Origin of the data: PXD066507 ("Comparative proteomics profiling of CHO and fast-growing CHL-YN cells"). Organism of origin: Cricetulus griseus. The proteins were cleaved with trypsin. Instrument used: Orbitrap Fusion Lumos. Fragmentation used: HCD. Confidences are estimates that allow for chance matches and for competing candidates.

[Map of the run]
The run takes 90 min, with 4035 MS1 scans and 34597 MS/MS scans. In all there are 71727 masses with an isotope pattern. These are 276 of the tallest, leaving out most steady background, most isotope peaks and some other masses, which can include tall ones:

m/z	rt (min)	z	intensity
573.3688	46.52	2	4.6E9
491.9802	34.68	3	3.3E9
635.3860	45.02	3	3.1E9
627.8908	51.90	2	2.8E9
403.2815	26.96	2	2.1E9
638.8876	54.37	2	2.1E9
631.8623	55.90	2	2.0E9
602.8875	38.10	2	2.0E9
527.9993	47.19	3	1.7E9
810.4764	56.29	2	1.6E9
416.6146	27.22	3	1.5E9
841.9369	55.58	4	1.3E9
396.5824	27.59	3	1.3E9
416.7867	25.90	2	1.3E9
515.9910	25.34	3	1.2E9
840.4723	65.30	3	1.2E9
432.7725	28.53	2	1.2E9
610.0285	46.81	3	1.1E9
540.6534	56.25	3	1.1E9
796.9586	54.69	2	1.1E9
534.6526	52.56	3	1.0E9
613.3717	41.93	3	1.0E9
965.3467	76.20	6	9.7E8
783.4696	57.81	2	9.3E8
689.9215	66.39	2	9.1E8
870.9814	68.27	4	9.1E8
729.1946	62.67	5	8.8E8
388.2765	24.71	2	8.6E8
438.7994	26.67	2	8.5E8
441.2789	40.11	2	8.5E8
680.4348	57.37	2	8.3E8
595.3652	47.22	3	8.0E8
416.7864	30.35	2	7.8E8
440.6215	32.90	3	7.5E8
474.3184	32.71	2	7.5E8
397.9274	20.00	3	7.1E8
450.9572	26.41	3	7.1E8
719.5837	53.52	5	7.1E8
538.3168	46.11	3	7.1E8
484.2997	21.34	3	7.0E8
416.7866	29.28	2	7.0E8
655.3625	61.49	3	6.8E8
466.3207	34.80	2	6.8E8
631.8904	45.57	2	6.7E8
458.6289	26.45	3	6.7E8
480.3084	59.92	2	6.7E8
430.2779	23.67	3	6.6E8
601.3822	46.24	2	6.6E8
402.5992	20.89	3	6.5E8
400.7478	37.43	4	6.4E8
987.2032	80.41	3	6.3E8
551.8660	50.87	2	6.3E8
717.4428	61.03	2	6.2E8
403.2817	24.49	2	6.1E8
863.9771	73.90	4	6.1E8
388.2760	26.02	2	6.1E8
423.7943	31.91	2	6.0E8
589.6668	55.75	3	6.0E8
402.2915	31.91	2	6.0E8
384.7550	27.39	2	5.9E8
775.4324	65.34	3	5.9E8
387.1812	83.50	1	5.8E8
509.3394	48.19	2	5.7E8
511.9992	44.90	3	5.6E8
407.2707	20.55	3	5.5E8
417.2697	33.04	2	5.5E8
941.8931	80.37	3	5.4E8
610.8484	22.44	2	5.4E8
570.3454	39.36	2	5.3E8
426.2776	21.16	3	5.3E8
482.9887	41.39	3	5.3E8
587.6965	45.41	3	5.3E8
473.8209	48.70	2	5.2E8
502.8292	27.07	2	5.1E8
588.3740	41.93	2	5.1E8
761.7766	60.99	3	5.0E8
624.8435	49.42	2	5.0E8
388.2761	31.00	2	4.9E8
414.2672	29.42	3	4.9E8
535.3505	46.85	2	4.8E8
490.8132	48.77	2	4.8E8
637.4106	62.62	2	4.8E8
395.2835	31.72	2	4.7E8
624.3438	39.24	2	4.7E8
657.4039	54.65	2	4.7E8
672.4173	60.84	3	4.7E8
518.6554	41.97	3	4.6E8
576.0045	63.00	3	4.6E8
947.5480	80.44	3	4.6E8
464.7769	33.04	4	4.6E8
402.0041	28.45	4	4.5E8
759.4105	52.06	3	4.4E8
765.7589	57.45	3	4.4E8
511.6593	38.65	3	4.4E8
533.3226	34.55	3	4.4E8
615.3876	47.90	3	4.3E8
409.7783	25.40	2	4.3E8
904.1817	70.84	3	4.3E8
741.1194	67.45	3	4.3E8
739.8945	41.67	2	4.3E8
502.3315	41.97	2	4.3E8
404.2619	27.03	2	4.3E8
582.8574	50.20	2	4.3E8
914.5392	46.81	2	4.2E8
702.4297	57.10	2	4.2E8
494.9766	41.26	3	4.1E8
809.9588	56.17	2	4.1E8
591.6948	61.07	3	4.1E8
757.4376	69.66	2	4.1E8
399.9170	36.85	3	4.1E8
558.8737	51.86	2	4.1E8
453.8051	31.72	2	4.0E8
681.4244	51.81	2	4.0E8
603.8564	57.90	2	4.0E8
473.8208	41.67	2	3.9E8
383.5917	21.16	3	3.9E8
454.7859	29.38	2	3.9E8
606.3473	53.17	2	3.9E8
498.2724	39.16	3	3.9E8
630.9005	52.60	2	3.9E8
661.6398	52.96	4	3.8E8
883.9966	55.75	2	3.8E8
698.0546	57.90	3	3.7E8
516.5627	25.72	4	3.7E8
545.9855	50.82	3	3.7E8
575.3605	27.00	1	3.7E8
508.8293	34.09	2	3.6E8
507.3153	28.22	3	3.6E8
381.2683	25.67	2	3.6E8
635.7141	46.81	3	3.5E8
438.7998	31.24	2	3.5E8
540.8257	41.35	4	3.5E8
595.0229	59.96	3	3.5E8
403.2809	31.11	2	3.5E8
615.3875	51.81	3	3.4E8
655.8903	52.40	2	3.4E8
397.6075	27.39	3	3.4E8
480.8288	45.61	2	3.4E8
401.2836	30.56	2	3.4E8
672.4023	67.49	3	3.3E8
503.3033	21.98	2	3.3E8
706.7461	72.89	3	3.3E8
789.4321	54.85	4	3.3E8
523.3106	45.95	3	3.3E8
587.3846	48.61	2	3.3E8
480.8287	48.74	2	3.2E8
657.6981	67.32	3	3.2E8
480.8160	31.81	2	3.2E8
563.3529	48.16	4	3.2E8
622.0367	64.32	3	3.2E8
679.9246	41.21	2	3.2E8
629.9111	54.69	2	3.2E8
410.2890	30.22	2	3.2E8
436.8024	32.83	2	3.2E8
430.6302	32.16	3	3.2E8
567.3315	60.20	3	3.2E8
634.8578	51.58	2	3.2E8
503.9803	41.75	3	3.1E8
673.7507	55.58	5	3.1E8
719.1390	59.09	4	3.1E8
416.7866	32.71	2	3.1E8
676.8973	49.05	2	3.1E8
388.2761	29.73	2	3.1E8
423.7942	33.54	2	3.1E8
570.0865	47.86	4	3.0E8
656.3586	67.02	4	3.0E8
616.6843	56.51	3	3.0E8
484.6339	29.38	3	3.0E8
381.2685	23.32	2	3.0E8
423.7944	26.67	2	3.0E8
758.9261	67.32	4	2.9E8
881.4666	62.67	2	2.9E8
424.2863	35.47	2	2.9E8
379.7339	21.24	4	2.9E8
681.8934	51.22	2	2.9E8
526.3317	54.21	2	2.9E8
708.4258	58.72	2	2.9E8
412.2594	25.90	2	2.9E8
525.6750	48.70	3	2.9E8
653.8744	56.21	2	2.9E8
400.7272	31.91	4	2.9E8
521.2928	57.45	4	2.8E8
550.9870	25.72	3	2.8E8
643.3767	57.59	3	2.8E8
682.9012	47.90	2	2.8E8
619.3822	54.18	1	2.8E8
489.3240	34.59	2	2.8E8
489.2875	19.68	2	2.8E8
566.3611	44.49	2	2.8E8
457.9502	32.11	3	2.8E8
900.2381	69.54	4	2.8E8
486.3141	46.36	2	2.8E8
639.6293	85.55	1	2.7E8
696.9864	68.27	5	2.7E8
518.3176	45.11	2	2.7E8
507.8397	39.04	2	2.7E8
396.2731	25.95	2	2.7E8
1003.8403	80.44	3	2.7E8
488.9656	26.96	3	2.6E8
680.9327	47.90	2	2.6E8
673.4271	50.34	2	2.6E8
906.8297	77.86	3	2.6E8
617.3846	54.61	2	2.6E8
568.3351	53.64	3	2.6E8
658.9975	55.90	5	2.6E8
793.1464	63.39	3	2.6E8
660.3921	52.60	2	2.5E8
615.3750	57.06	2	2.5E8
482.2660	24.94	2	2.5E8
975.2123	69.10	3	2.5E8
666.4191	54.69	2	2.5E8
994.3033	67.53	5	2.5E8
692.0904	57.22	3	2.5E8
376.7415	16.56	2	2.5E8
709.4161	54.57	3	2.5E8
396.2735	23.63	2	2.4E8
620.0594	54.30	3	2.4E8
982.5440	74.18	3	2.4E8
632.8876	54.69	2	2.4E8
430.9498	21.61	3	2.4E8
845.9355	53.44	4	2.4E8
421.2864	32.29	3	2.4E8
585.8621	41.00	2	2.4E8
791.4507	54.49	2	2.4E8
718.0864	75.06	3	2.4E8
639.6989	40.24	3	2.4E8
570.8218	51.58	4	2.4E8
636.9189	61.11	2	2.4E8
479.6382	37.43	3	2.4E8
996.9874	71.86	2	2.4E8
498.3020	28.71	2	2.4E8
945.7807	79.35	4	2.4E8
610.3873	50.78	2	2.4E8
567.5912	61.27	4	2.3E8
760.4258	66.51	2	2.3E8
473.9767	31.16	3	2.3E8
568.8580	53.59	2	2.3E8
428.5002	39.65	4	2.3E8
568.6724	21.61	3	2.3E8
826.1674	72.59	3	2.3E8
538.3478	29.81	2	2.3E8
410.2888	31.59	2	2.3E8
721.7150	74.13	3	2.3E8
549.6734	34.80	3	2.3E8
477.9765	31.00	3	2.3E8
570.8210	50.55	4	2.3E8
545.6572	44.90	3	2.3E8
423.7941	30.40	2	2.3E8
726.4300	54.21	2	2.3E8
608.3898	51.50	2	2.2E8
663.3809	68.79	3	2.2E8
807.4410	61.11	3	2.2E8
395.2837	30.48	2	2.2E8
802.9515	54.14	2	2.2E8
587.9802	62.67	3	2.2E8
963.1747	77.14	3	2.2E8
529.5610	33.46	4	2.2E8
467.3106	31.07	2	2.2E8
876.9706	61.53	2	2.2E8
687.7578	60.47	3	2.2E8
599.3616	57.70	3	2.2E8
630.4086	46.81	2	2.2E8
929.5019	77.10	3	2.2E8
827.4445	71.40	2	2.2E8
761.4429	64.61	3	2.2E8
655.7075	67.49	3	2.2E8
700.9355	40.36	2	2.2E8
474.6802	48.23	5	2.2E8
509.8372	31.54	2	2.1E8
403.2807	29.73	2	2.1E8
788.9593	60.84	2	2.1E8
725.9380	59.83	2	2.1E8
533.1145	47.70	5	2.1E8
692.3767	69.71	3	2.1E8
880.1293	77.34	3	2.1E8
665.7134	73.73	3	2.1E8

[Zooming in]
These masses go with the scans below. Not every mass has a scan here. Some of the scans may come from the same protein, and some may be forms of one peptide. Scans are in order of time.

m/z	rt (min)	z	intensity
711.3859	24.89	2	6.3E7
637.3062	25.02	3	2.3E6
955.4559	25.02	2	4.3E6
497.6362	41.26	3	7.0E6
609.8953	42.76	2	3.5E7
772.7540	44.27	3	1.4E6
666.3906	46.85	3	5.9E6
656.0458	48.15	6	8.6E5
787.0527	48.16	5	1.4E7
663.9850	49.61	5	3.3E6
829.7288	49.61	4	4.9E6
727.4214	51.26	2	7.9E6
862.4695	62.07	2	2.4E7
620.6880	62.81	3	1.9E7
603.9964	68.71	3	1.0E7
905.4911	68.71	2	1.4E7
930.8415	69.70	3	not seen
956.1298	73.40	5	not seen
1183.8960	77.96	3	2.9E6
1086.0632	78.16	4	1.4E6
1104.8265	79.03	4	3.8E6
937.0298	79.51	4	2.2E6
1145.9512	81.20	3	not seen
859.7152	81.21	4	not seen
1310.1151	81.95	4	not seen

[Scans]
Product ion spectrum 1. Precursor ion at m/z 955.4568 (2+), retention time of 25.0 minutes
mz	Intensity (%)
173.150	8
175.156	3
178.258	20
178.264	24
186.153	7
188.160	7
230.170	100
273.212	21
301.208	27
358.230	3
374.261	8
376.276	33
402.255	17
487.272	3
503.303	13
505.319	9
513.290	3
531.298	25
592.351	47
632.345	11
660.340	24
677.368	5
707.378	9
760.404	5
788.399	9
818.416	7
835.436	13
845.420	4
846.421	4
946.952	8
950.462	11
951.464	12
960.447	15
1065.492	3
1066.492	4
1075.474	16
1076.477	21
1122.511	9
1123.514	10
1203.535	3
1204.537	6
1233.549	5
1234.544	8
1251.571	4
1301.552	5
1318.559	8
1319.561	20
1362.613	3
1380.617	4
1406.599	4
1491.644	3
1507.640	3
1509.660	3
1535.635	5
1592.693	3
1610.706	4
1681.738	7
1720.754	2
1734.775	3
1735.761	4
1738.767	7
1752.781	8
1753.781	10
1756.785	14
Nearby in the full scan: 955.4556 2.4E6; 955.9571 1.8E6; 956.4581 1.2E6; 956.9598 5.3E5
Possible peptides:
#1 (tmt)-ATEEQGDDQDSEK(tmt) (confident)
Annotated peaks:
ion	m/z
whole tag	230.17
a1	273.21
b1	301.21
a2	374.26
y1	376.28
b2	402.26
a3	503.30
y2	505.32
b3-H2O	513.29
b3	531.30
y3	592.35
a4	632.35
b4	660.34
y4	707.38
a5	760.40
b5	788.40
y5-NH3	818.42
y5	835.44
b6	845.42
b6 13C	846.42
y6	950.46
y6 13C	951.46
b7	960.45
y7	1065.49
y7 13C	1066.49
b8	1075.47
b8 13C	1076.48
y8	1122.51
y8 13C	1123.51
b9	1203.54
y9-NH3	1233.55
y9-NH3 13C	1234.54
b10	1318.56

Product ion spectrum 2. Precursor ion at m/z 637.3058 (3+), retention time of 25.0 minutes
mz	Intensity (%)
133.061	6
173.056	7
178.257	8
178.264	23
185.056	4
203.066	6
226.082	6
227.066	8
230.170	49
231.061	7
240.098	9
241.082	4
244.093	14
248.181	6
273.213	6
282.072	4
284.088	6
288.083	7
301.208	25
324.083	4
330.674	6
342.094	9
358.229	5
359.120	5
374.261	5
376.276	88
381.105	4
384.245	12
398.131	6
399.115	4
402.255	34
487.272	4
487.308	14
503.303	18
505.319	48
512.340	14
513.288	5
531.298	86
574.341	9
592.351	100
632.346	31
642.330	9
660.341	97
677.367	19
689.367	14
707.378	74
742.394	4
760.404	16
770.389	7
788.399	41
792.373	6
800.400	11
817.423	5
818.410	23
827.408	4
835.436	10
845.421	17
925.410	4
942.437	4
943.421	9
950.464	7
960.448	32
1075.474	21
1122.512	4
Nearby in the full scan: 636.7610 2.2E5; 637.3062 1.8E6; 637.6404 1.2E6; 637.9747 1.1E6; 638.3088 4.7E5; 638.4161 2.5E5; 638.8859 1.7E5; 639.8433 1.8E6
The same neutral mass as scan 1, in a different charge state and at about the same time. Recurring here: that scan's b8, y1, y2, y3, y4, y5, y6 and y8.
Possible peptides:
#1 (tmt)-ATEEQGDDQDSEK(tmt) (confident)
Annotated peaks:
ion	m/z
int(GD)	173.06
int(DS-H2O)	185.06
int(DS)	203.07
whole tag	230.17
int(DD)	231.06
int(DQ)	244.09
a1	273.21
int(GDD)	288.08
b1	301.21
int(DDQ)	359.12
a2	374.26
y1	376.28
b2-H2O	384.25
b2	402.26
y2-H2O	487.31
a3	503.30
y2	505.32
b3-H2O	513.29
b3	531.30
y3-H2O	574.34
y3	592.35
a4	632.35
b4-H2O	642.33
b4	660.34
y4-H2O	689.37
y4	707.38
a5	760.40
b5-H2O	770.39
b5	788.40
y5-H2O	817.42
y5-NH3	818.41
b6-H2O	827.41
y5	835.44
b6	845.42
b7-H2O	942.44
b7-NH3	943.42
y6	950.46
b7	960.45
b8	1075.47
y8	1122.51

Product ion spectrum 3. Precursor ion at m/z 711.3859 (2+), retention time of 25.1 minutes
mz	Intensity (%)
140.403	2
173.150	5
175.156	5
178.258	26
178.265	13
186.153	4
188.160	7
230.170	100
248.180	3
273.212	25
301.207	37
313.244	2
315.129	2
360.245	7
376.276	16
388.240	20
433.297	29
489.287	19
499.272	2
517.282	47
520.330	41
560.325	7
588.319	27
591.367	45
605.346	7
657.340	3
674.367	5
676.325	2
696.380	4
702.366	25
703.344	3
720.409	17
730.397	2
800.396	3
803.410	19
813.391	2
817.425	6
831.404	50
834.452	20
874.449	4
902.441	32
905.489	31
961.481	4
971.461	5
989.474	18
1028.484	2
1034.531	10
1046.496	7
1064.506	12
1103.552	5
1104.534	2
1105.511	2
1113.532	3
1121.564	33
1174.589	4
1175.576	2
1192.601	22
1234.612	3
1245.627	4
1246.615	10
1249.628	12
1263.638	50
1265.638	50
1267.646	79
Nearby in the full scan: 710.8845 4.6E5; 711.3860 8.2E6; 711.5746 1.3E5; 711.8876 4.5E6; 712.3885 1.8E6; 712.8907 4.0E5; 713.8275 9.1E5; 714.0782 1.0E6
Possible peptides:
#1 (tmt)-ASEANEASGK(tmt) (confident)
Annotated peaks:
ion	m/z
whole tag	230.17
a1	273.21
b1	301.21
int(EAN)	315.13
a2	360.25
y1	376.28
b2	388.24
y2	433.30
a3	489.29
b3-H2O	499.27
b3	517.28
y3	520.33
a4	560.33
b4	588.32
y4	591.37
a5	674.37
b5	702.37
y5	720.41
a6	803.41
b6-H2O	813.39
y6-NH3	817.43
b6	831.40
y6	834.45
a7	874.45
b7	902.44
y7	905.49
a8	961.48
b8-H2O	971.46
b8	989.47
b9-H2O	1028.48
y8	1034.53
b9	1046.50
y9-H2O	1103.55
y9-NH3	1104.53
y9	1121.56

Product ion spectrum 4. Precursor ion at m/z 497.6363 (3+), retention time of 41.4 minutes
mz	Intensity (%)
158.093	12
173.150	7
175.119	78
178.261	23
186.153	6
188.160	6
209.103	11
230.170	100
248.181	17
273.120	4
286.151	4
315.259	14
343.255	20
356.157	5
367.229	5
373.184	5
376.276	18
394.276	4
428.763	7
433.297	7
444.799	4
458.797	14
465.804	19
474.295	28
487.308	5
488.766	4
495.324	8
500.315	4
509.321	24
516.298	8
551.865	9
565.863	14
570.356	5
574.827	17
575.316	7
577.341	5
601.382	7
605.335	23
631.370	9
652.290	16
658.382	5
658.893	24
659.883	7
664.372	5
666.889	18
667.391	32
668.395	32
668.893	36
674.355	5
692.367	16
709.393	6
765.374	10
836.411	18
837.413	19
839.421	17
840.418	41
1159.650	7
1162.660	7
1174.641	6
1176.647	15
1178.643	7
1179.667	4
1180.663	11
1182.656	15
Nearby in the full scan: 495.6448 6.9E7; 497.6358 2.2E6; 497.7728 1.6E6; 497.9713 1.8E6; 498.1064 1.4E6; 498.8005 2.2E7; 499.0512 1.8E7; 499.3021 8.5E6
Possible peptides:
#1 (tmt)-ISK(tmt)ETLADR (confident)
Annotated peaks:
ion	m/z
y1-NH3	158.09
y1	175.12
whole tag	230.17
y2-NH3	273.12
a1	315.26
b1	343.26
b3²⁺	394.28
b4²⁺	458.80
b5-H2O²⁺	500.32
b5²⁺	509.32
b6²⁺	565.86
y8²⁺	574.83
y5	575.32
b7²⁺	601.38
b8²⁺	658.89

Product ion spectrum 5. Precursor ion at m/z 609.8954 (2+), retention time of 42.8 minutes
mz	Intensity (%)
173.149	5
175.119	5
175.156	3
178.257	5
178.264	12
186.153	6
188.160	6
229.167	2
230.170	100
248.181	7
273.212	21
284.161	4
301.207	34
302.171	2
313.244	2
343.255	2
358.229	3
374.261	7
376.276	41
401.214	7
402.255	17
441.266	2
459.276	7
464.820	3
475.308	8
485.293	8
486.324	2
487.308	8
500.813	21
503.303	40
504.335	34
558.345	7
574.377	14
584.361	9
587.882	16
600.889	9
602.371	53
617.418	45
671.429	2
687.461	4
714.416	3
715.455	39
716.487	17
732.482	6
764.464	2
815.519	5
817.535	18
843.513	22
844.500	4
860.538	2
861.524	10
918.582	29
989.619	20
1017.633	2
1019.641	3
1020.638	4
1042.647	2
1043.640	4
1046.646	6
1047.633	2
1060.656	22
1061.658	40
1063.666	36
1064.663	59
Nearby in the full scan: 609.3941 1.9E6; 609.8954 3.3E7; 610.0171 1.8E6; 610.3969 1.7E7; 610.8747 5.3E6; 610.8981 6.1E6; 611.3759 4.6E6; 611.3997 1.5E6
Possible peptides:
#1 (tmt)-ATTVLQK(tmt) (confident)
Annotated peaks:
ion	m/z
whole tag	230.17
a1	273.21
int(TTV-H2O)	284.16
b1	301.21
int(TTV)	302.17
a2	374.26
y1	376.28
b2	402.26
a3	475.31
b3-H2O	485.29
y2-H2O	486.32
y2-NH3	487.31
b3	503.30
y2	504.34
a4	574.38
b4-H2O	584.36
parent-H2O²⁺	600.89
b4	602.37
y3	617.42
a5	687.46
b5	715.46
y4	716.49
a6	815.52
y5	817.54
b6	843.51
y6	918.58

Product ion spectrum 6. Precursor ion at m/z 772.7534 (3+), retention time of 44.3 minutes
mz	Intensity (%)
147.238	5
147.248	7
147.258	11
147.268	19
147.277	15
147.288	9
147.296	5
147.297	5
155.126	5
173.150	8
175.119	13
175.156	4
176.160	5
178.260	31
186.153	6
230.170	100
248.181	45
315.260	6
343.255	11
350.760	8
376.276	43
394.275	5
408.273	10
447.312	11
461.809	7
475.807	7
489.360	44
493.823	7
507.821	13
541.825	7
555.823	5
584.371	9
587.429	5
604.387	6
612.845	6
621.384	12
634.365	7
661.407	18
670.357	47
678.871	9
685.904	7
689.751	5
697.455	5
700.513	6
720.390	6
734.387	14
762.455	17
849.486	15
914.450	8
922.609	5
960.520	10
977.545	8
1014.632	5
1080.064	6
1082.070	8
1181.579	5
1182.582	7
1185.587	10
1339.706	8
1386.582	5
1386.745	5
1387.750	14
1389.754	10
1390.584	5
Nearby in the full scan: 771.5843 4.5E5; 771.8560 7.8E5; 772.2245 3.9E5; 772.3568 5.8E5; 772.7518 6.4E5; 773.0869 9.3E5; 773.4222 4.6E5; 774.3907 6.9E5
Possible peptides:
#1 (tmt)-LK(tmt)SYC(cam)NDQSTGDIK(tmt) (confident)
Annotated peaks:
ion	m/z
whole tag	230.17
a1	315.26
b1	343.26
b2²⁺	350.76
y1	376.28
b3²⁺	394.28
b4²⁺	475.81
y2	489.36
b5²⁺	555.82
y3	604.39
b6²⁺	612.85
y4	661.41
b7²⁺	670.36
b2	700.51
b8²⁺	734.39
y5	762.46
y6	849.49
b12²⁺	914.45
y7-NH3	960.52
y7	977.55
b7	1339.71

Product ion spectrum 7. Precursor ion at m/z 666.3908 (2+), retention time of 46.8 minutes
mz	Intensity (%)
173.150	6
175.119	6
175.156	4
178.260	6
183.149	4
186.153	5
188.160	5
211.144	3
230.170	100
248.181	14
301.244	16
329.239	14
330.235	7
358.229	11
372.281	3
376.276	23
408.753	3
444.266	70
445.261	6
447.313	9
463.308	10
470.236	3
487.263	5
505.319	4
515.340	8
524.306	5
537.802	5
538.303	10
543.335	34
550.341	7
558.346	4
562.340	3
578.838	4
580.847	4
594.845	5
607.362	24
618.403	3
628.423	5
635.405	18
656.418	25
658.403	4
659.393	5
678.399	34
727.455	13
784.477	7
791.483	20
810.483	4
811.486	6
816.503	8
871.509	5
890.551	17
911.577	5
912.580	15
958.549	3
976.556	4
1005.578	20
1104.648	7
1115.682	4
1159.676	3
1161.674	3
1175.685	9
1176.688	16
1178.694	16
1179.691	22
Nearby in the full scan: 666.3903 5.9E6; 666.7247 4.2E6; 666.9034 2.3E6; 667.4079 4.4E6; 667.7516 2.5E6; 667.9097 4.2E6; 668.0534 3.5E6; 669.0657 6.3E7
Possible peptides: unknown

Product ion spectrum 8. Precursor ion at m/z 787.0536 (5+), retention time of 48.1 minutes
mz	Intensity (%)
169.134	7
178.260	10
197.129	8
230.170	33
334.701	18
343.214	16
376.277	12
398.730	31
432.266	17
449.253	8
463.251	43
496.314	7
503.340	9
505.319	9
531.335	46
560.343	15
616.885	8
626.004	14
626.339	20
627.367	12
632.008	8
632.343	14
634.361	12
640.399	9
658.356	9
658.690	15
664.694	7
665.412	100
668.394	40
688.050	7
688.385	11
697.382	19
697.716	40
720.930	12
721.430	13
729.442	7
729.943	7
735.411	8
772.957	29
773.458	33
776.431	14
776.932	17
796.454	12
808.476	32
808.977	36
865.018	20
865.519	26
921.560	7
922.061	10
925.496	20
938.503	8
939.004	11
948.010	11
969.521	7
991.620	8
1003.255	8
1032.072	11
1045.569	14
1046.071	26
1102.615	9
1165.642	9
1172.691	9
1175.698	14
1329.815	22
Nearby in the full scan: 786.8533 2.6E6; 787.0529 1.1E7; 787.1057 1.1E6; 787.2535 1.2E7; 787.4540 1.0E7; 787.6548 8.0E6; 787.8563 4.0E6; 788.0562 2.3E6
Possible peptides:
#1 (tmt)-TTVHQEPDGK(tmt)PASSPVILASQPIQK(tmt)EEK(tmt) (confident)
Annotated peaks:
ion	m/z
int(PV-CO)	169.13
int(PV)	197.13
whole tag	230.17
b4²⁺	334.70
y1	376.28
b5²⁺	398.73
b2	432.27
b6²⁺	463.25
y4²⁺	496.31
a3	503.34
y2	505.32
b3	531.34
y5²⁺	560.34
y6²⁺	616.89
int(PDGK(tmt))	627.37
b14³⁺	632.01
b14³⁺ 13C	632.34
y3	634.36
a4	640.40
y7²⁺	665.41
b4	668.39
b16³⁺	697.38
b16³⁺ 13C	697.72
y8-NH3²⁺	720.93
y8-NH3²⁺ 13C	721.43
y8²⁺	729.44
y8²⁺ 13C	729.94
y9²⁺	772.96
y9²⁺ 13C	773.46
b10²⁺	776.43
b10²⁺ 13C	776.93
b5	796.45
y10²⁺	808.48
y10²⁺ 13C	808.98
y11²⁺	865.02
y11²⁺ 13C	865.52
y12²⁺	921.56
y12²⁺ 13C	922.06
b6	925.50
b14-H2O²⁺	938.50
b14-NH3²⁺	939.00
y4	991.62
b16²⁺	1045.57
b16²⁺ 13C	1046.07
y7	1329.82

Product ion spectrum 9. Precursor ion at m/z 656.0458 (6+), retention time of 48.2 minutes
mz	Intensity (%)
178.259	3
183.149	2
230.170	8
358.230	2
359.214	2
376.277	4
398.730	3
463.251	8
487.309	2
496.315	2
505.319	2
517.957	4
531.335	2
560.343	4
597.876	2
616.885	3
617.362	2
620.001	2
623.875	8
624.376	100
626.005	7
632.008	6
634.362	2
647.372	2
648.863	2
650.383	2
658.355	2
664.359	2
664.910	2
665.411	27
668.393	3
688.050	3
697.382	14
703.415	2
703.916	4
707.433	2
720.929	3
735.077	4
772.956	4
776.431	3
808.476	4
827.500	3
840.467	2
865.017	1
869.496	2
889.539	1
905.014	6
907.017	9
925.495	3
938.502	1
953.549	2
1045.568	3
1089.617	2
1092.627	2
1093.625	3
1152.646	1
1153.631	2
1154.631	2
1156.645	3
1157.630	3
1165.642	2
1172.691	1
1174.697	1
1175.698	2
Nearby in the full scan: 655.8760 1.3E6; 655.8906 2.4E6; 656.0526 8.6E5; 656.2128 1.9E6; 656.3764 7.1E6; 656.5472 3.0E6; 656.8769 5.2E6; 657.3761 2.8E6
Same neutral mass as scan 8, at another charge and at about the same time. Shared peaks include that scan's y3, y4²⁺, y5²⁺, y6²⁺, y7²⁺, y9²⁺, y10²⁺ and y11²⁺.
Possible peptides:
#1 (tmt)-TTVHQEPDGK(tmt)PASSPVILASQPIQK(tmt)EEK(tmt) (confident)
Annotated peaks:
ion	m/z
whole tag	230.17
y1	376.28
b5²⁺	398.73
b6²⁺	463.25
y2-H2O	487.31
y4²⁺	496.32
y2	505.32
b10³⁺	517.96
b3	531.34
y5²⁺	560.34
y6²⁺	616.89
b14³⁺	632.01
y3	634.36
b4-H2O	650.38
b15³⁺	664.36
y7²⁺	665.41
b4	668.39
b16³⁺	697.38
y8-NH3²⁺	720.93
b17³⁺	735.08
y9²⁺	772.96
b10²⁺	776.43
y10²⁺	808.48
y11²⁺	865.02
b6	925.50
b14-H2O²⁺	938.50
b16²⁺	1045.57

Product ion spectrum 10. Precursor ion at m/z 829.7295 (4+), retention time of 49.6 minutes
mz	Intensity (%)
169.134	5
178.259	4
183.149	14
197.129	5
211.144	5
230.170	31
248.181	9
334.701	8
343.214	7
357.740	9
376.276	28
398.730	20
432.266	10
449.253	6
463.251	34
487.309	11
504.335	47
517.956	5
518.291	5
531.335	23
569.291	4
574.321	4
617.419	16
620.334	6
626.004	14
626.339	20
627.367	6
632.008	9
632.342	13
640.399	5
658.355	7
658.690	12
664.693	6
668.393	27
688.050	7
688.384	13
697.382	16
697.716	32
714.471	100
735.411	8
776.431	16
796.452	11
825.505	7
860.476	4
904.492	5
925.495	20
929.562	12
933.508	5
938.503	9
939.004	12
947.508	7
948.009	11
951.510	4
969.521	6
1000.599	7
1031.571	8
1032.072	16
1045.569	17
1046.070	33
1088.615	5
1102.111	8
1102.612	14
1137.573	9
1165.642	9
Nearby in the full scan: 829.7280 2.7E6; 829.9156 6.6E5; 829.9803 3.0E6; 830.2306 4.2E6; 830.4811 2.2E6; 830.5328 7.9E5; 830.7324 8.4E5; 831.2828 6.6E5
Relative to scan 9, the neutral mass is about 615.34 Da lighter. Shared peaks include scan 9's b6, b6²⁺, b10²⁺, b10³⁺, b14³⁺, b16²⁺, b16³⁺ and y1. Moved by the same mass, divided by the ion's charge: that scan's y7²⁺ to 357.74 (y4²⁺ here).
Possible peptides:
#1 (tmt)-TTVHQEPDGK(tmt)PASSPVILASQPIQK(tmt) (confident)
Annotated peaks:
ion	m/z
int(PV-CO)	169.13
int(PI-CO)	183.15
int(PV)	197.13
int(PI)	211.14
whole tag	230.17
b4²⁺	334.70
y4²⁺	357.74
y1	376.28
b5²⁺	398.73
b2	432.27
b6²⁺	463.25
y2-NH3	487.31
y2	504.34
b10³⁺	517.96
b10³⁺ 13C	518.29
b3	531.34
b8²⁺	569.29
y3	617.42
int(PDGK(tmt))	627.37
b14³⁺	632.01
b14³⁺ 13C	632.34
a4	640.40
b4	668.39
b16³⁺	697.38
b16³⁺ 13C	697.72
y4	714.47
b10²⁺	776.43
b5	796.45
y5-NH3	825.51
b12²⁺	860.48
b6	925.50
y6	929.56
b14-H2O²⁺	938.50
b14-H2O²⁺ 13C	939.00
b14²⁺	947.51
b14²⁺ 13C	948.01
y7	1000.60
b16²⁺	1045.57
b16²⁺ 13C	1046.07
b17²⁺	1102.11
b17²⁺ 13C	1102.61
b8	1137.57

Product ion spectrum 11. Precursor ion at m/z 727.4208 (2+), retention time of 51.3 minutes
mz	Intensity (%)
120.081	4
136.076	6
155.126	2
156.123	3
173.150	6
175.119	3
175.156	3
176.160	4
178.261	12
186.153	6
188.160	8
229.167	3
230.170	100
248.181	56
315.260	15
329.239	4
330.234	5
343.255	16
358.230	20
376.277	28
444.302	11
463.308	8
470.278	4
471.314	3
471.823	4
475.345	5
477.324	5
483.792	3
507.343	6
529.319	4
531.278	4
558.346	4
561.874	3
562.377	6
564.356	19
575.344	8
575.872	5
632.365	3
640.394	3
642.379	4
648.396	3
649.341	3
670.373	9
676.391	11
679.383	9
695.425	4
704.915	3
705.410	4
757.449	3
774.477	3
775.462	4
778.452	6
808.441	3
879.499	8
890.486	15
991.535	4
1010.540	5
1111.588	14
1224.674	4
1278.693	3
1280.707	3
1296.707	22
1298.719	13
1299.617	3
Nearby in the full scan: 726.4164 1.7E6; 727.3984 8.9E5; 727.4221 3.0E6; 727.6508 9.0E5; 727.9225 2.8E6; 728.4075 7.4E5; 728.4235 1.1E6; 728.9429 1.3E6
Possible peptides:
#1 (tmt)-ITMTVDTSK(tmt) (confident)
Annotated peaks:
ion	m/z
whole tag	230.17
a1	315.26
b1	343.26
y1	376.28
b2	444.30
y2	463.31
y3	564.36
b3	575.34
a4	648.40
b4	676.39
y4	679.38
b5-H2O	757.45
b5	775.46
y5	778.45
y6	879.50
b6	890.49
b7	991.54
y7	1010.54
y8	1111.59

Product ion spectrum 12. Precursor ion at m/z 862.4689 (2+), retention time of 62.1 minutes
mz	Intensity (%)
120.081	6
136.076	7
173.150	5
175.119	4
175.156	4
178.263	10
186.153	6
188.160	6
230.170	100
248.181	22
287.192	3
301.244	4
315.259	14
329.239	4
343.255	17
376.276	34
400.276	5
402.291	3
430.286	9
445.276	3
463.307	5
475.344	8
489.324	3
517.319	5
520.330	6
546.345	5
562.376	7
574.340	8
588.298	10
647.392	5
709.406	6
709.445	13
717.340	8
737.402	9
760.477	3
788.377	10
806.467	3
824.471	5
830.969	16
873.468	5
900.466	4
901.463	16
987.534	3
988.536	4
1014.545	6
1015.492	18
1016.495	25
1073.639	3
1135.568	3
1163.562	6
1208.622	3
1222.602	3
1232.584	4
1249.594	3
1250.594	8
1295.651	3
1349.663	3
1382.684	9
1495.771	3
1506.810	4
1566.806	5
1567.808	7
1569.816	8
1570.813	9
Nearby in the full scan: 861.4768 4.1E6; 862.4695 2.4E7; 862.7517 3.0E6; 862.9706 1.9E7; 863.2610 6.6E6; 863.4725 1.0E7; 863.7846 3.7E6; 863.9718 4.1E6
Possible peptides:
#1 (tmt)-LSSGYYDFSVK(tmt) (confident)
Annotated peaks:
ion	m/z
Imm-F	120.08
Imm-Y	136.08
whole tag	230.17
a1	315.26
b1	343.26
y1	376.28
a2	402.29
b2	430.29
y2	475.34
a3	489.32
b3	517.32
a4	546.35
y3	562.38
b4	574.34
a5	709.41
y4	709.45
b5	737.40
y5-H2O	806.47
y5	824.47
b6	900.47
y6	987.53
b7	1015.49
b9	1249.59

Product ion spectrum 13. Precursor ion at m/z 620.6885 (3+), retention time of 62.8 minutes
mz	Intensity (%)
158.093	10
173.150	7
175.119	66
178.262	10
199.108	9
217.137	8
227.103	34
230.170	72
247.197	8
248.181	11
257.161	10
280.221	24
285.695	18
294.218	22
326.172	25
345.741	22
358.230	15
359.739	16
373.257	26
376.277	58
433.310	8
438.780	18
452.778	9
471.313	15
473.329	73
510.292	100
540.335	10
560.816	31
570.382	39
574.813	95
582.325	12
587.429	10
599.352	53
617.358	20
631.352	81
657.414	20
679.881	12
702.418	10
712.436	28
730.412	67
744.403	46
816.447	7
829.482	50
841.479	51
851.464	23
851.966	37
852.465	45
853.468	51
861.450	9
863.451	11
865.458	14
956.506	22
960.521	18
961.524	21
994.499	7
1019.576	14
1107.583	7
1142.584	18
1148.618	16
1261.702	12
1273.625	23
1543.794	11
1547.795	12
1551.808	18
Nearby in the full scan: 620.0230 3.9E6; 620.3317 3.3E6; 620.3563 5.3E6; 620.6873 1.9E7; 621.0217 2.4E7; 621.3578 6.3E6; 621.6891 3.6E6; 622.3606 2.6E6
Possible peptides:
#1 (tmt)-K(tmt)MWDELPEVVR (confident)
Annotated peaks:
ion	m/z
y1-NH3	158.09
y1	175.12
int(PE-CO)	199.11
int(PE)	227.10
whole tag	230.17
y2-NH3	257.16
b1²⁺	294.22
int(PEV)	326.17
b2²⁺	359.74
y3	373.26
b3²⁺	452.78
b4²⁺	510.29
b5²⁺	574.81
y5-NH3	582.33
b1	587.43
y5	599.35
b6²⁺	631.35
b7²⁺	679.88
y6	712.44
b8²⁺	744.40
y7	841.48
y8	956.51
b4	1019.58
y9	1142.58
b5	1148.62
b6	1261.70
y10	1273.63

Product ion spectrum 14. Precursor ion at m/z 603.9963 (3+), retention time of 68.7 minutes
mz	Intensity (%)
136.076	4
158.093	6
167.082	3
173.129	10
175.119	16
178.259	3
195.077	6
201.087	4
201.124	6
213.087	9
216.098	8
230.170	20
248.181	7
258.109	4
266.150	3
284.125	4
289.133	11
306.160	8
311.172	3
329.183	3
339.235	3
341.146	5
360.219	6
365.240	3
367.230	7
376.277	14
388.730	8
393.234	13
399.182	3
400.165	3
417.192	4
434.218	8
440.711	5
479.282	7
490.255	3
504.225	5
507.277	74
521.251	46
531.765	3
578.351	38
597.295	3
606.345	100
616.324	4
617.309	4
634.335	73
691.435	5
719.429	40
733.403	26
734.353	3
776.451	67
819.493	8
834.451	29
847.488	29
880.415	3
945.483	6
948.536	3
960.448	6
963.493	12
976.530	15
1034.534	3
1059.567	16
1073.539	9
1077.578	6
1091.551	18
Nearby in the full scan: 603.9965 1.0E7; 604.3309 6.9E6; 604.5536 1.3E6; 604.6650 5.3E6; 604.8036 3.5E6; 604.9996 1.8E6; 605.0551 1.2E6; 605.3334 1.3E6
Possible peptides:
#1 (tmt)-YNVLGAETVLSQMR (confident)
Annotated peaks:
ion	m/z
Imm-Y	136.08
y1-NH3	158.09
int(TV-CO)	173.13
y1	175.12
int(AE)	201.09
int(TV)	201.12
int(SQ)	216.10
whole tag	230.17
int(GAE)	258.11
y2-NH3	289.13
y2	306.16
int(LSQ-H2O)	311.17
int(LSQ)	329.18
a1	365.24
b1	393.23
y3-NH3	417.19
y3	434.22
a2	479.28
b2-NH3	490.26
y4-NH3	504.23
b2	507.28
y4	521.25
a3	578.35
b3	606.35
y5-H2O	616.32
y5-NH3	617.31
y5	634.34
a4	691.44
b4	719.43
y6	733.40
b5	776.45
a6	819.49
y7	834.45
b6	847.49
y8-H2O	945.48
a7	948.54
y8	963.49
b7	976.53
y9	1034.53
b8-H2O	1059.57
y10-H2O	1073.54
b8	1077.58
y10	1091.55

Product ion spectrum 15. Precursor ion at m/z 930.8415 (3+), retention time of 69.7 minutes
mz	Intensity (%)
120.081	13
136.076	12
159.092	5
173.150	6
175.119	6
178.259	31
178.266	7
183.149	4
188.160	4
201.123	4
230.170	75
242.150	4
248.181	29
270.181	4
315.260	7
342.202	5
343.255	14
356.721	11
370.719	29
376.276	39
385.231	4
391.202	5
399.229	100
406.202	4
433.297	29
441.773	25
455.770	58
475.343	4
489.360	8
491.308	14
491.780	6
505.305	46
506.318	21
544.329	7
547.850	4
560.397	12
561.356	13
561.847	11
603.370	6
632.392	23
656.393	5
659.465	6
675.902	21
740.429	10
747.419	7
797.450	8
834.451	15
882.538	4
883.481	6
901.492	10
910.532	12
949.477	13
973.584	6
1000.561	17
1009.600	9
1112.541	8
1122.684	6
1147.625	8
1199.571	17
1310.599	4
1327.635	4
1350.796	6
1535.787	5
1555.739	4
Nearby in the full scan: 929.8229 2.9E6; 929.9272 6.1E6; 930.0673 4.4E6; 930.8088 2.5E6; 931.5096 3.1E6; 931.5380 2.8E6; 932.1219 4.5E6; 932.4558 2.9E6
Possible peptides:
#1 (tmt)-IYPHGLVLLDLQSYDSDAQGK(tmt) (confident)
Annotated peaks:
ion	m/z
Imm-Y	136.08
whole tag	230.17
int(LQ)	242.15
int(GLV)	270.18
a1	315.26
int(LLD)	342.20
b1	343.26
b4²⁺	370.72
y1	376.28
b5²⁺	399.23
y2	433.30
b6²⁺	455.77
b7²⁺	505.31
b2	506.32
y3-NH3	544.33
y3	561.36
b8²⁺	561.85
b3	603.37
y4	632.39
b10²⁺	675.90
b4	740.43
y5	747.42
b5	797.45
y6	834.45
a6	882.54
b6	910.53
y7	949.48
b7	1009.60
y8	1112.54
b8	1122.68
y9	1199.57
y10-NH3	1310.60
y10	1327.64
b10	1350.80
y12	1555.74
Probably co-isolated: (tmt)-IGQGASGTVFTATDVALGQEVAIK(tmt), 3+, precursor 931.19. Ions: y2 489.36, y3 560.40, b5 656.39, y4 659.47, b8 901.49, y7 973.58, b9 1000.56, b10 1147.63, b14 1535.79

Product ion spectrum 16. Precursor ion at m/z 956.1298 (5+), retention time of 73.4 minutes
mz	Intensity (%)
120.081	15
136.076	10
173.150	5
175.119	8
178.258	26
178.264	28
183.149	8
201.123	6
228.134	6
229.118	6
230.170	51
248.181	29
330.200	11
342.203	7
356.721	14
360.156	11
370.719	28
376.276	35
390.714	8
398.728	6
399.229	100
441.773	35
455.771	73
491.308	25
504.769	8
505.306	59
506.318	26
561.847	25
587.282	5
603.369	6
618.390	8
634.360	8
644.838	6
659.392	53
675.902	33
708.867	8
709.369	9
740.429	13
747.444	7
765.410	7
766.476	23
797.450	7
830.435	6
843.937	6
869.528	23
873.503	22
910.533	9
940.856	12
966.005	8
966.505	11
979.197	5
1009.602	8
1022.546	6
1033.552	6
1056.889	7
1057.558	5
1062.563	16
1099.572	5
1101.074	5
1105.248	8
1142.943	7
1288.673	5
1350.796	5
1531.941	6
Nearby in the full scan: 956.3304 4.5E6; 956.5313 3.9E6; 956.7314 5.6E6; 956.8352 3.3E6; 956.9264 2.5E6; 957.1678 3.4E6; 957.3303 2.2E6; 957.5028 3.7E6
Against scan 15, this peptide measures about 1986.11 Da heavier. Recurring here: scan 15's b6, b6²⁺, b7, b7²⁺, b8²⁺, b10, b10²⁺ and y1.
Possible peptides:
#1 (tmt)-IYPHGLVLLDLQSYDSDAQGK(tmt)QETDSLLNK(tmt)IEEK(tmt) (confident)
Annotated peaks:
ion	m/z
Imm-Y	136.08
int(SL)	201.12
int(LN)	228.13
int(LD)	229.12
whole tag	230.17
int(LLD)	342.20
b4²⁺	370.72
y1	376.28
b5²⁺	399.23
b6²⁺	455.77
b7²⁺	505.31
b2	506.32
b8²⁺	561.85
b3	603.37
b9²⁺	618.39
y3	634.36
b10²⁺	675.90
b4	740.43
y4	747.44
y9²⁺	766.48
b5	797.45
y17³⁺	873.50
b6	910.53
y19³⁺	940.86
y20³⁺	979.20
b7	1009.60
b16²⁺	1022.55
y21³⁺	1033.55
y22³⁺	1062.56
y23³⁺	1105.25
y24³⁺	1142.94
b10	1350.80
y9	1531.94

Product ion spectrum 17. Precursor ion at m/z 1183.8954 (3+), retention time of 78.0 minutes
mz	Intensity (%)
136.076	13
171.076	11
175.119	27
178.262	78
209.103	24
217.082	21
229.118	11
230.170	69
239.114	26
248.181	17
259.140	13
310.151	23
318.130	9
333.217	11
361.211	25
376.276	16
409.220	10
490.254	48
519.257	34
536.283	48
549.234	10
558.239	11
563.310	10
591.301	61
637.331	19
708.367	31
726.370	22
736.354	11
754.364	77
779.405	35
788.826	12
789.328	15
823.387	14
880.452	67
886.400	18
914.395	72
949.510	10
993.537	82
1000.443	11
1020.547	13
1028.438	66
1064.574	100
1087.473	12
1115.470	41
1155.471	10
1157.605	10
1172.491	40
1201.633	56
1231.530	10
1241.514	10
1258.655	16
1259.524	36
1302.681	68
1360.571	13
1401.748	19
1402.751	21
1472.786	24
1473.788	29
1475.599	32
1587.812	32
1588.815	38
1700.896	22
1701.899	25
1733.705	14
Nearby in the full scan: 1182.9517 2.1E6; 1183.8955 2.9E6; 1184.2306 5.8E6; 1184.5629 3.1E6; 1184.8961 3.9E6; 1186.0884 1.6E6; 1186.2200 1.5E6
Possible peptides:
#1 (tmt)-METYC(cam)NSGSTDTSSVIDAVTHALTAATPYTR (confident)
Annotated peaks:
ion	m/z
Imm-Y	136.08
y1	175.12
int(HA)	209.10
int(TD)	217.08
int(ID)	229.12
whole tag	230.17
int(TH)	239.11
y2-NH3	259.14
int(THA)	310.15
int(TDT)	318.13
a1	333.22
b1	361.21
int(AVTH)	409.22
b2	490.25
y4-NH3	519.26
y4	536.28
a3	563.31
b3	591.30
y5	637.33
y6	708.37
a4	726.37
b4-H2O	736.35
b4	754.36
y7	779.41
y8	880.45
a5	886.40
b5	914.40
y9	993.54
a6	1000.44
b6	1028.44
y10	1064.57
a7	1087.47
b7	1115.47
b8-NH3	1155.47
b8	1172.49
y11	1201.63
a9	1231.53
b9-H2O	1241.51
b9	1259.52
y12	1302.68
b10	1360.57
y13	1401.75
y13 13C	1402.75
y14	1472.79
y14 13C	1473.79
b11	1475.60
y15	1587.81
y15 13C	1588.82
y16	1700.90
y16 13C	1701.90

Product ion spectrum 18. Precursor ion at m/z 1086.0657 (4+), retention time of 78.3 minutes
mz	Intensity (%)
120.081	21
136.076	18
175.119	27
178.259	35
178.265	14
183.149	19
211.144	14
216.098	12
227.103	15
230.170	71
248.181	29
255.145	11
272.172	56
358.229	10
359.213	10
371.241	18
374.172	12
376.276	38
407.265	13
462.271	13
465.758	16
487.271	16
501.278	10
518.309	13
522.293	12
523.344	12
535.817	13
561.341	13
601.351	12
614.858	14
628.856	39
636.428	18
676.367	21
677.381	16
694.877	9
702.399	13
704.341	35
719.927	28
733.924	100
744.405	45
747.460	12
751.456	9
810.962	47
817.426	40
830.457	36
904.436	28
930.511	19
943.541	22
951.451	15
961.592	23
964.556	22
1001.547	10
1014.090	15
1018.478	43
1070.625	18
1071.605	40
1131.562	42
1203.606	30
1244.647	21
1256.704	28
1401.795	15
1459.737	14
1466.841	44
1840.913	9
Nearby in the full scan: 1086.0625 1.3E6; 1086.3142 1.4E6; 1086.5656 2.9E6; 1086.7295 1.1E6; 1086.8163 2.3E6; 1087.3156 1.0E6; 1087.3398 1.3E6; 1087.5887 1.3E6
Possible peptides:
#1 (tmt)-SSANDLLASDIFASEPPGQTSPTGQPAAPQTNPLDLFK(tmt) (probable)
Annotated peaks:
ion	m/z
Imm-F	120.08
whole tag	230.17
y1	376.28
y2	523.34
y3	636.43
b5	704.34
y4	751.46
b6	817.43
b7	930.51
y6	961.59
b8	1001.55
b10	1203.61
y10	1401.80

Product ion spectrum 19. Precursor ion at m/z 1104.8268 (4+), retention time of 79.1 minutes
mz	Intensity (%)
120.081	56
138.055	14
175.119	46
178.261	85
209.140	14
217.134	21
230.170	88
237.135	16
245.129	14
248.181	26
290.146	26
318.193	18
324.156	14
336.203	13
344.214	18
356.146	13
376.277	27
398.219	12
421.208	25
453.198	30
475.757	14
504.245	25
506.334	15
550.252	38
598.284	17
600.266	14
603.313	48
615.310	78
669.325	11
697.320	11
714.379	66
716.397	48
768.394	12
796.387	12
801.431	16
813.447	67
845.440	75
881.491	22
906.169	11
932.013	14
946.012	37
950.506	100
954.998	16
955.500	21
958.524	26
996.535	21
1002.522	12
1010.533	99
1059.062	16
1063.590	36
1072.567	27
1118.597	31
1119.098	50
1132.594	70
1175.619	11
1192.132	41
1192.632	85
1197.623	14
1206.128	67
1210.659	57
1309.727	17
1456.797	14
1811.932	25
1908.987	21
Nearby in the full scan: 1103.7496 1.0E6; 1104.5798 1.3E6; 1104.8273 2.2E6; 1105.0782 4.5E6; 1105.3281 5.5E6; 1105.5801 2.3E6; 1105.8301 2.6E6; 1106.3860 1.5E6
Possible peptides:
#1 (tmt)-NC(cam)VIELNFGQK(tmt)EEPFFPPPEEFVFIHVVPVEDR (confident)
Annotated peaks:
ion	m/z
Imm-F	120.08
y1	175.12
int(HV-CO)	209.14
int(PF-CO)	217.13
whole tag	230.17
int(HV)	237.14
int(PF)	245.13
y2	290.15
int(PPE)	324.16
int(HVV)	336.20
b1	344.21
int(EEP)	356.15
y7-H2O²⁺	398.22
int(PPPE)	421.21
int(PPEE)	453.20
y8²⁺	475.76
b2	504.25
int(PPPEE)	550.25
y5-NH3	598.28
int(PPEEF)	600.27
b3	603.31
y5	615.31
int(PPPEEF)	697.32
y6	714.38
b4	716.40
y7	813.45
b5	845.44
b11²⁺	881.49
b12²⁺	946.01
y8	950.51
y16²⁺	955.00
y16²⁺ 13C	955.50
b6	958.52
b13²⁺	1010.53
b14²⁺	1059.06
y9	1063.59
b7	1072.57
b15²⁺	1132.59
b16-NH3²⁺	1197.62
b16²⁺	1206.13
y10	1210.66
y11	1309.73
y12	1456.80
y15	1811.93
y16	1908.99

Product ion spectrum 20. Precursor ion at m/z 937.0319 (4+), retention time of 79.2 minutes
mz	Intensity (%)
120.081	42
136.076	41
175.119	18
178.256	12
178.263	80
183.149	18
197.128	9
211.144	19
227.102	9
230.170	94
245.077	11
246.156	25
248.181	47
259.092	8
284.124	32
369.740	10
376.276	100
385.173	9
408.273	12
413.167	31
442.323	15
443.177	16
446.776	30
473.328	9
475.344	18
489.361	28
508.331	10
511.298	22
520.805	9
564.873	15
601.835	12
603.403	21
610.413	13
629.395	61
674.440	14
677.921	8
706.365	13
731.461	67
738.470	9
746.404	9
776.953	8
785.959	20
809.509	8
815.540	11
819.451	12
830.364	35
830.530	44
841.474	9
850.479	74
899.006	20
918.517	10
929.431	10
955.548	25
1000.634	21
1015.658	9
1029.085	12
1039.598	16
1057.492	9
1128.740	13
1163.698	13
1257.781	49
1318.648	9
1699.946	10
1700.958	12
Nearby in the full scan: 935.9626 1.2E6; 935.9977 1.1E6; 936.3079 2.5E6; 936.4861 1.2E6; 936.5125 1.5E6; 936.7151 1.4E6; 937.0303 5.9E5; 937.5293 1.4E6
Possible peptides:
#1 (tmt)-K(tmt)LDVTIEPSEEPLFPADELYGIVGANLK(tmt) (confident)
Annotated peaks:
ion	m/z
Imm-F	120.08
Imm-Y	136.08
int(PL-CO)	183.15
int(PL)	211.14
int(EP)	227.10
whole tag	230.17
int(DE)	245.08
int(EE)	259.09
int(PAD)	284.12
y1	376.28
b3²⁺	408.27
int(PADE)	413.17
int(EPSE)	443.18
y2	489.36
b5²⁺	508.33
b6²⁺	564.87
y3	603.40
b7²⁺	629.40
y4	674.44
b8²⁺	677.92
y5	731.46
b10-H2O²⁺	776.95
b10²⁺	785.96
b3	815.54
y6	830.53
b11-H2O²⁺	841.47
b11²⁺	850.48
b12²⁺	899.01
y15²⁺	918.52
b13²⁺	955.55
y8	1000.63
b5	1015.66
b14²⁺	1029.09
b6	1128.74
y9	1163.70
b7	1257.78
b11	1699.95
b11 13C	1700.96
Probably co-isolated: (tmt)-VLPAQATEYAFAFIQVPQDEDAR, 3+, precursor 936.82. Ions: y1 175.12, y2 246.16, b2 442.32, b4 610.41, b5 738.47, b6 809.51, y7 830.36, y8 929.43, b8 1039.60, y9 1057.49

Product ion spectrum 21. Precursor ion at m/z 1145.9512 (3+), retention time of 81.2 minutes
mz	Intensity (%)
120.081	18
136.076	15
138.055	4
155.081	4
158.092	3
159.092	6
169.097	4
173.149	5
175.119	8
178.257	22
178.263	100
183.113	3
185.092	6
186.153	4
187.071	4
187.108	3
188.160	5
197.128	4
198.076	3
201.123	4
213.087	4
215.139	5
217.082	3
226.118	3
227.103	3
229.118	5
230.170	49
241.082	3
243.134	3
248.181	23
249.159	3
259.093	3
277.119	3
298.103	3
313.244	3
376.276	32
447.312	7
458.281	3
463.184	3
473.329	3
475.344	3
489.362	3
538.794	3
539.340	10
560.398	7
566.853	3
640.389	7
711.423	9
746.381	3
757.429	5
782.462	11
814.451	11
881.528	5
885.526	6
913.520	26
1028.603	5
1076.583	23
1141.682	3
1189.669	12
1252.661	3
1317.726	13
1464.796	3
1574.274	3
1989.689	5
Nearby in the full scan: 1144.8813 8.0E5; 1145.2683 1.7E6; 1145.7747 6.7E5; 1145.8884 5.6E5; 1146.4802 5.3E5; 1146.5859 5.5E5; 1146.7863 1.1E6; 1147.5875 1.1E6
Possible peptides:
#1 (tmt)-LDELGGVYLQFEEGLETTALFVAATYK(tmt) (confident)
Annotated peaks:
ion	m/z
Imm-F	120.08
Imm-Y	136.08
whole tag	230.17
y1	376.28
b2	458.28
int(FEEG)	463.18
y2	539.34
y3	640.39
y4	711.42
b5	757.43
y5	782.46
b6	814.45
y6	881.53
a7	885.53
b7	913.52
y7	1028.60
b8	1076.58
y8	1141.68
b9	1189.67
b10	1317.73
b11	1464.80

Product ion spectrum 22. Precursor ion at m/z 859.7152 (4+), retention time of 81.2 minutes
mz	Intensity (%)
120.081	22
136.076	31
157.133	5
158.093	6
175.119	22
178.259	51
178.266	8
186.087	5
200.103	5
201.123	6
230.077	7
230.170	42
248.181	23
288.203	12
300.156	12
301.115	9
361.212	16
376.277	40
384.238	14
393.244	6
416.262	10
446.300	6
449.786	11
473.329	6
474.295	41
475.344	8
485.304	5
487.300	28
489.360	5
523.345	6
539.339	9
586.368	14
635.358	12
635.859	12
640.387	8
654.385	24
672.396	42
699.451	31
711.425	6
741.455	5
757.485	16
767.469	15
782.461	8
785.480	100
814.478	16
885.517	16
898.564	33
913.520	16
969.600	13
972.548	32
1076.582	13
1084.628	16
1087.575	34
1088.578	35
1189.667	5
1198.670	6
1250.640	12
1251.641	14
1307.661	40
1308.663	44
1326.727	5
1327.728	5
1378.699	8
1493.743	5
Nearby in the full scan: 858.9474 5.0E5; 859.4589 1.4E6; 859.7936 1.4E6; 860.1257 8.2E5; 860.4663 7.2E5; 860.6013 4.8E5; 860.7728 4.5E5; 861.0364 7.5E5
Same neutral mass as scan 21, in a different charge state and at about the same time. Shared peaks include scan 21's b7, b8, b9, y1, y2, y3, y4 and y5.
Possible peptides:
#1 (tmt)-LDELGGVYLQFEEGLETTALFVAATYK(tmt) (probable)
Annotated peaks:
ion	m/z
Imm-F	120.08
Imm-Y	136.08
whole tag	230.17
y1	376.28
y2	539.34
y3	640.39
y4	711.43
y5	782.46
b7	913.52
b8	1076.58
b9	1189.67
Probably co-isolated: (tmt)-MLPTIIADNAGYDSADLVAQLR, 3+, precursor 859.46. Ions: y1 175.12, y2 288.20, y3 416.26, b2 474.30, y4 487.30, y5 586.37, b4 672.40, y6 699.45, b5 785.48, y7 814.48, y8 885.52, b6 898.56, b7 969.60, y9 972.55, b8 1084.63, y10 1087.58, b9 1198.67, y11 1250.64, y12 1307.66, b11 1326.73, y13 1378.70

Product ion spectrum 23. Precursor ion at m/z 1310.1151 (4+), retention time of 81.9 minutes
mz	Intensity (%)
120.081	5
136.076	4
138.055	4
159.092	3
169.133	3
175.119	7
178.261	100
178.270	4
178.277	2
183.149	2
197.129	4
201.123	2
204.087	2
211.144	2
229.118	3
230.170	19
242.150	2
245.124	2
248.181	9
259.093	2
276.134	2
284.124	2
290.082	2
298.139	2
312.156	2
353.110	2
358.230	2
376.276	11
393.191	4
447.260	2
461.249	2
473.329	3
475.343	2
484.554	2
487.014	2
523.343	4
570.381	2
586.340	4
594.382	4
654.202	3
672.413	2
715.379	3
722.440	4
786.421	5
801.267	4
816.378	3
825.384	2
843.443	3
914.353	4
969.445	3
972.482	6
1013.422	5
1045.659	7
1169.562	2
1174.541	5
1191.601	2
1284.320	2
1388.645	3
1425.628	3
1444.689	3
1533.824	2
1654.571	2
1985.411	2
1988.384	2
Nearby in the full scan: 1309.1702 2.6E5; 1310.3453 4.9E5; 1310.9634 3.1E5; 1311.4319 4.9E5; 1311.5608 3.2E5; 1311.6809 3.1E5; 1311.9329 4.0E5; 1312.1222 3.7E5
Possible peptides: no confident match

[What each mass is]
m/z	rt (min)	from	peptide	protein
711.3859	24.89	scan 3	(tmt)-ASEANEASGK(tmt)	Bdh1
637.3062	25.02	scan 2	(tmt)-ATEEQGDDQDSEK(tmt)	Hnrnpul2
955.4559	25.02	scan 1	(tmt)-ATEEQGDDQDSEK(tmt)	Hnrnpul2
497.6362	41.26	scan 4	(tmt)-ISK(tmt)ETLADR	Hnrnpul2
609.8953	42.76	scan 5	(tmt)-ATTVLQK(tmt)	Rpn2
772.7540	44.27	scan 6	(tmt)-LK(tmt)SYC(cam)NDQSTGDIK(tmt)	HPRT1
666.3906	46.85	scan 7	unlabelled	-
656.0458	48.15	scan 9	(tmt)-TTVHQEPDGK(tmt)PASSPVILASQPIQK(tmt)EEK(tmt)	Copb2
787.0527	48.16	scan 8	(tmt)-TTVHQEPDGK(tmt)PASSPVILASQPIQK(tmt)EEK(tmt)	Copb2
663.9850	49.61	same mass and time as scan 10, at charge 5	(tmt)-TTVHQEPDGK(tmt)PASSPVILASQPIQK(tmt)	Copb2
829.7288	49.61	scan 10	(tmt)-TTVHQEPDGK(tmt)PASSPVILASQPIQK(tmt)	Copb2
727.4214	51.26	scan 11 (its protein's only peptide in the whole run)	(tmt)-ITMTVDTSK(tmt)	Ig heavy chain V-II region SESS-like protein (A0A061I603) (rests on one peptide)
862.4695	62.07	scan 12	(tmt)-LSSGYYDFSVK(tmt)	Rpn2
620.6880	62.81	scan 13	(tmt)-K(tmt)MWDELPEVVR	Bdh1
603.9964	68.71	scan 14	(tmt)-YNVLGAETVLSQMR	Hnrnpul2
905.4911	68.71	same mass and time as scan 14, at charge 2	(tmt)-YNVLGAETVLSQMR	Hnrnpul2
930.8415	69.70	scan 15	(tmt)-IYPHGLVLLDLQSYDSDAQGK(tmt)	Sms
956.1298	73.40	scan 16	(tmt)-IYPHGLVLLDLQSYDSDAQGK(tmt)QETDSLLNK(tmt)IEEK(tmt)	Sms
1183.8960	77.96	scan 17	(tmt)-METYC(cam)NSGSTDTSSVIDAVTHALTAATPYTR	Bdh1
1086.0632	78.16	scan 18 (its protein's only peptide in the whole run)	(tmt)-SSANDLLASDIFASEPPGQTSPTGQPAAPQTNPLDLFK(tmt)	Dab2 (rests on one peptide)
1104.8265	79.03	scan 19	(tmt)-NC(cam)VIELNFGQK(tmt)EEPFFPPPEEFVFIHVVPVEDR	Hnrnpul2
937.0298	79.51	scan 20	(tmt)-K(tmt)LDVTIEPSEEPLFPADELYGIVGANLK(tmt)	Mccc2
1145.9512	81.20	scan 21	(tmt)-LDELGGVYLQFEEGLETTALFVAATYK(tmt)	Rpn2
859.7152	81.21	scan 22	(tmt)-LDELGGVYLQFEEGLETTALFVAATYK(tmt)	Rpn2
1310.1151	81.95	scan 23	unlabelled	-

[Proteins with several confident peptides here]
- Scans 1, 2, 4, 14 and 19: 4 peptides of Heterogeneous nuclear ribonucleoprotein U-like protein 2 (Hnrnpul2, A0A8C2MC73). These scans cover residues 173-185, 387-395, 405-437 and 479-492 of its 745 residues.
- Scans 3, 13 and 17: 3 peptides of D-beta-hydroxybutyrate dehydrogenase, mitochondrial (Bdh1, G3GSJ7). These scans cover residues 47-56, 259-269 and 284-314 of its 343 residues.
- Scans 5, 12, 21 and 22: 3 peptides of Dolichyl-diphosphooligosaccharide--protein glycosyltransferase subunit 2 (Rpn2, A0A9J7G620). These scans cover residues 191-217, 317-323 and 342-352 of its 660 residues.
- Scans 8, 9 and 10: 2 peptides of Coatomer subunit beta' (Copb2, A0A8C2L9G7). These scans cover residues 847-874 of its 905 residues.
- Scans 15 and 16: 2 peptides of Spermine synthase (Sms, A0A9J7GMA9). These scans cover residues 81-114 of its 384 residues.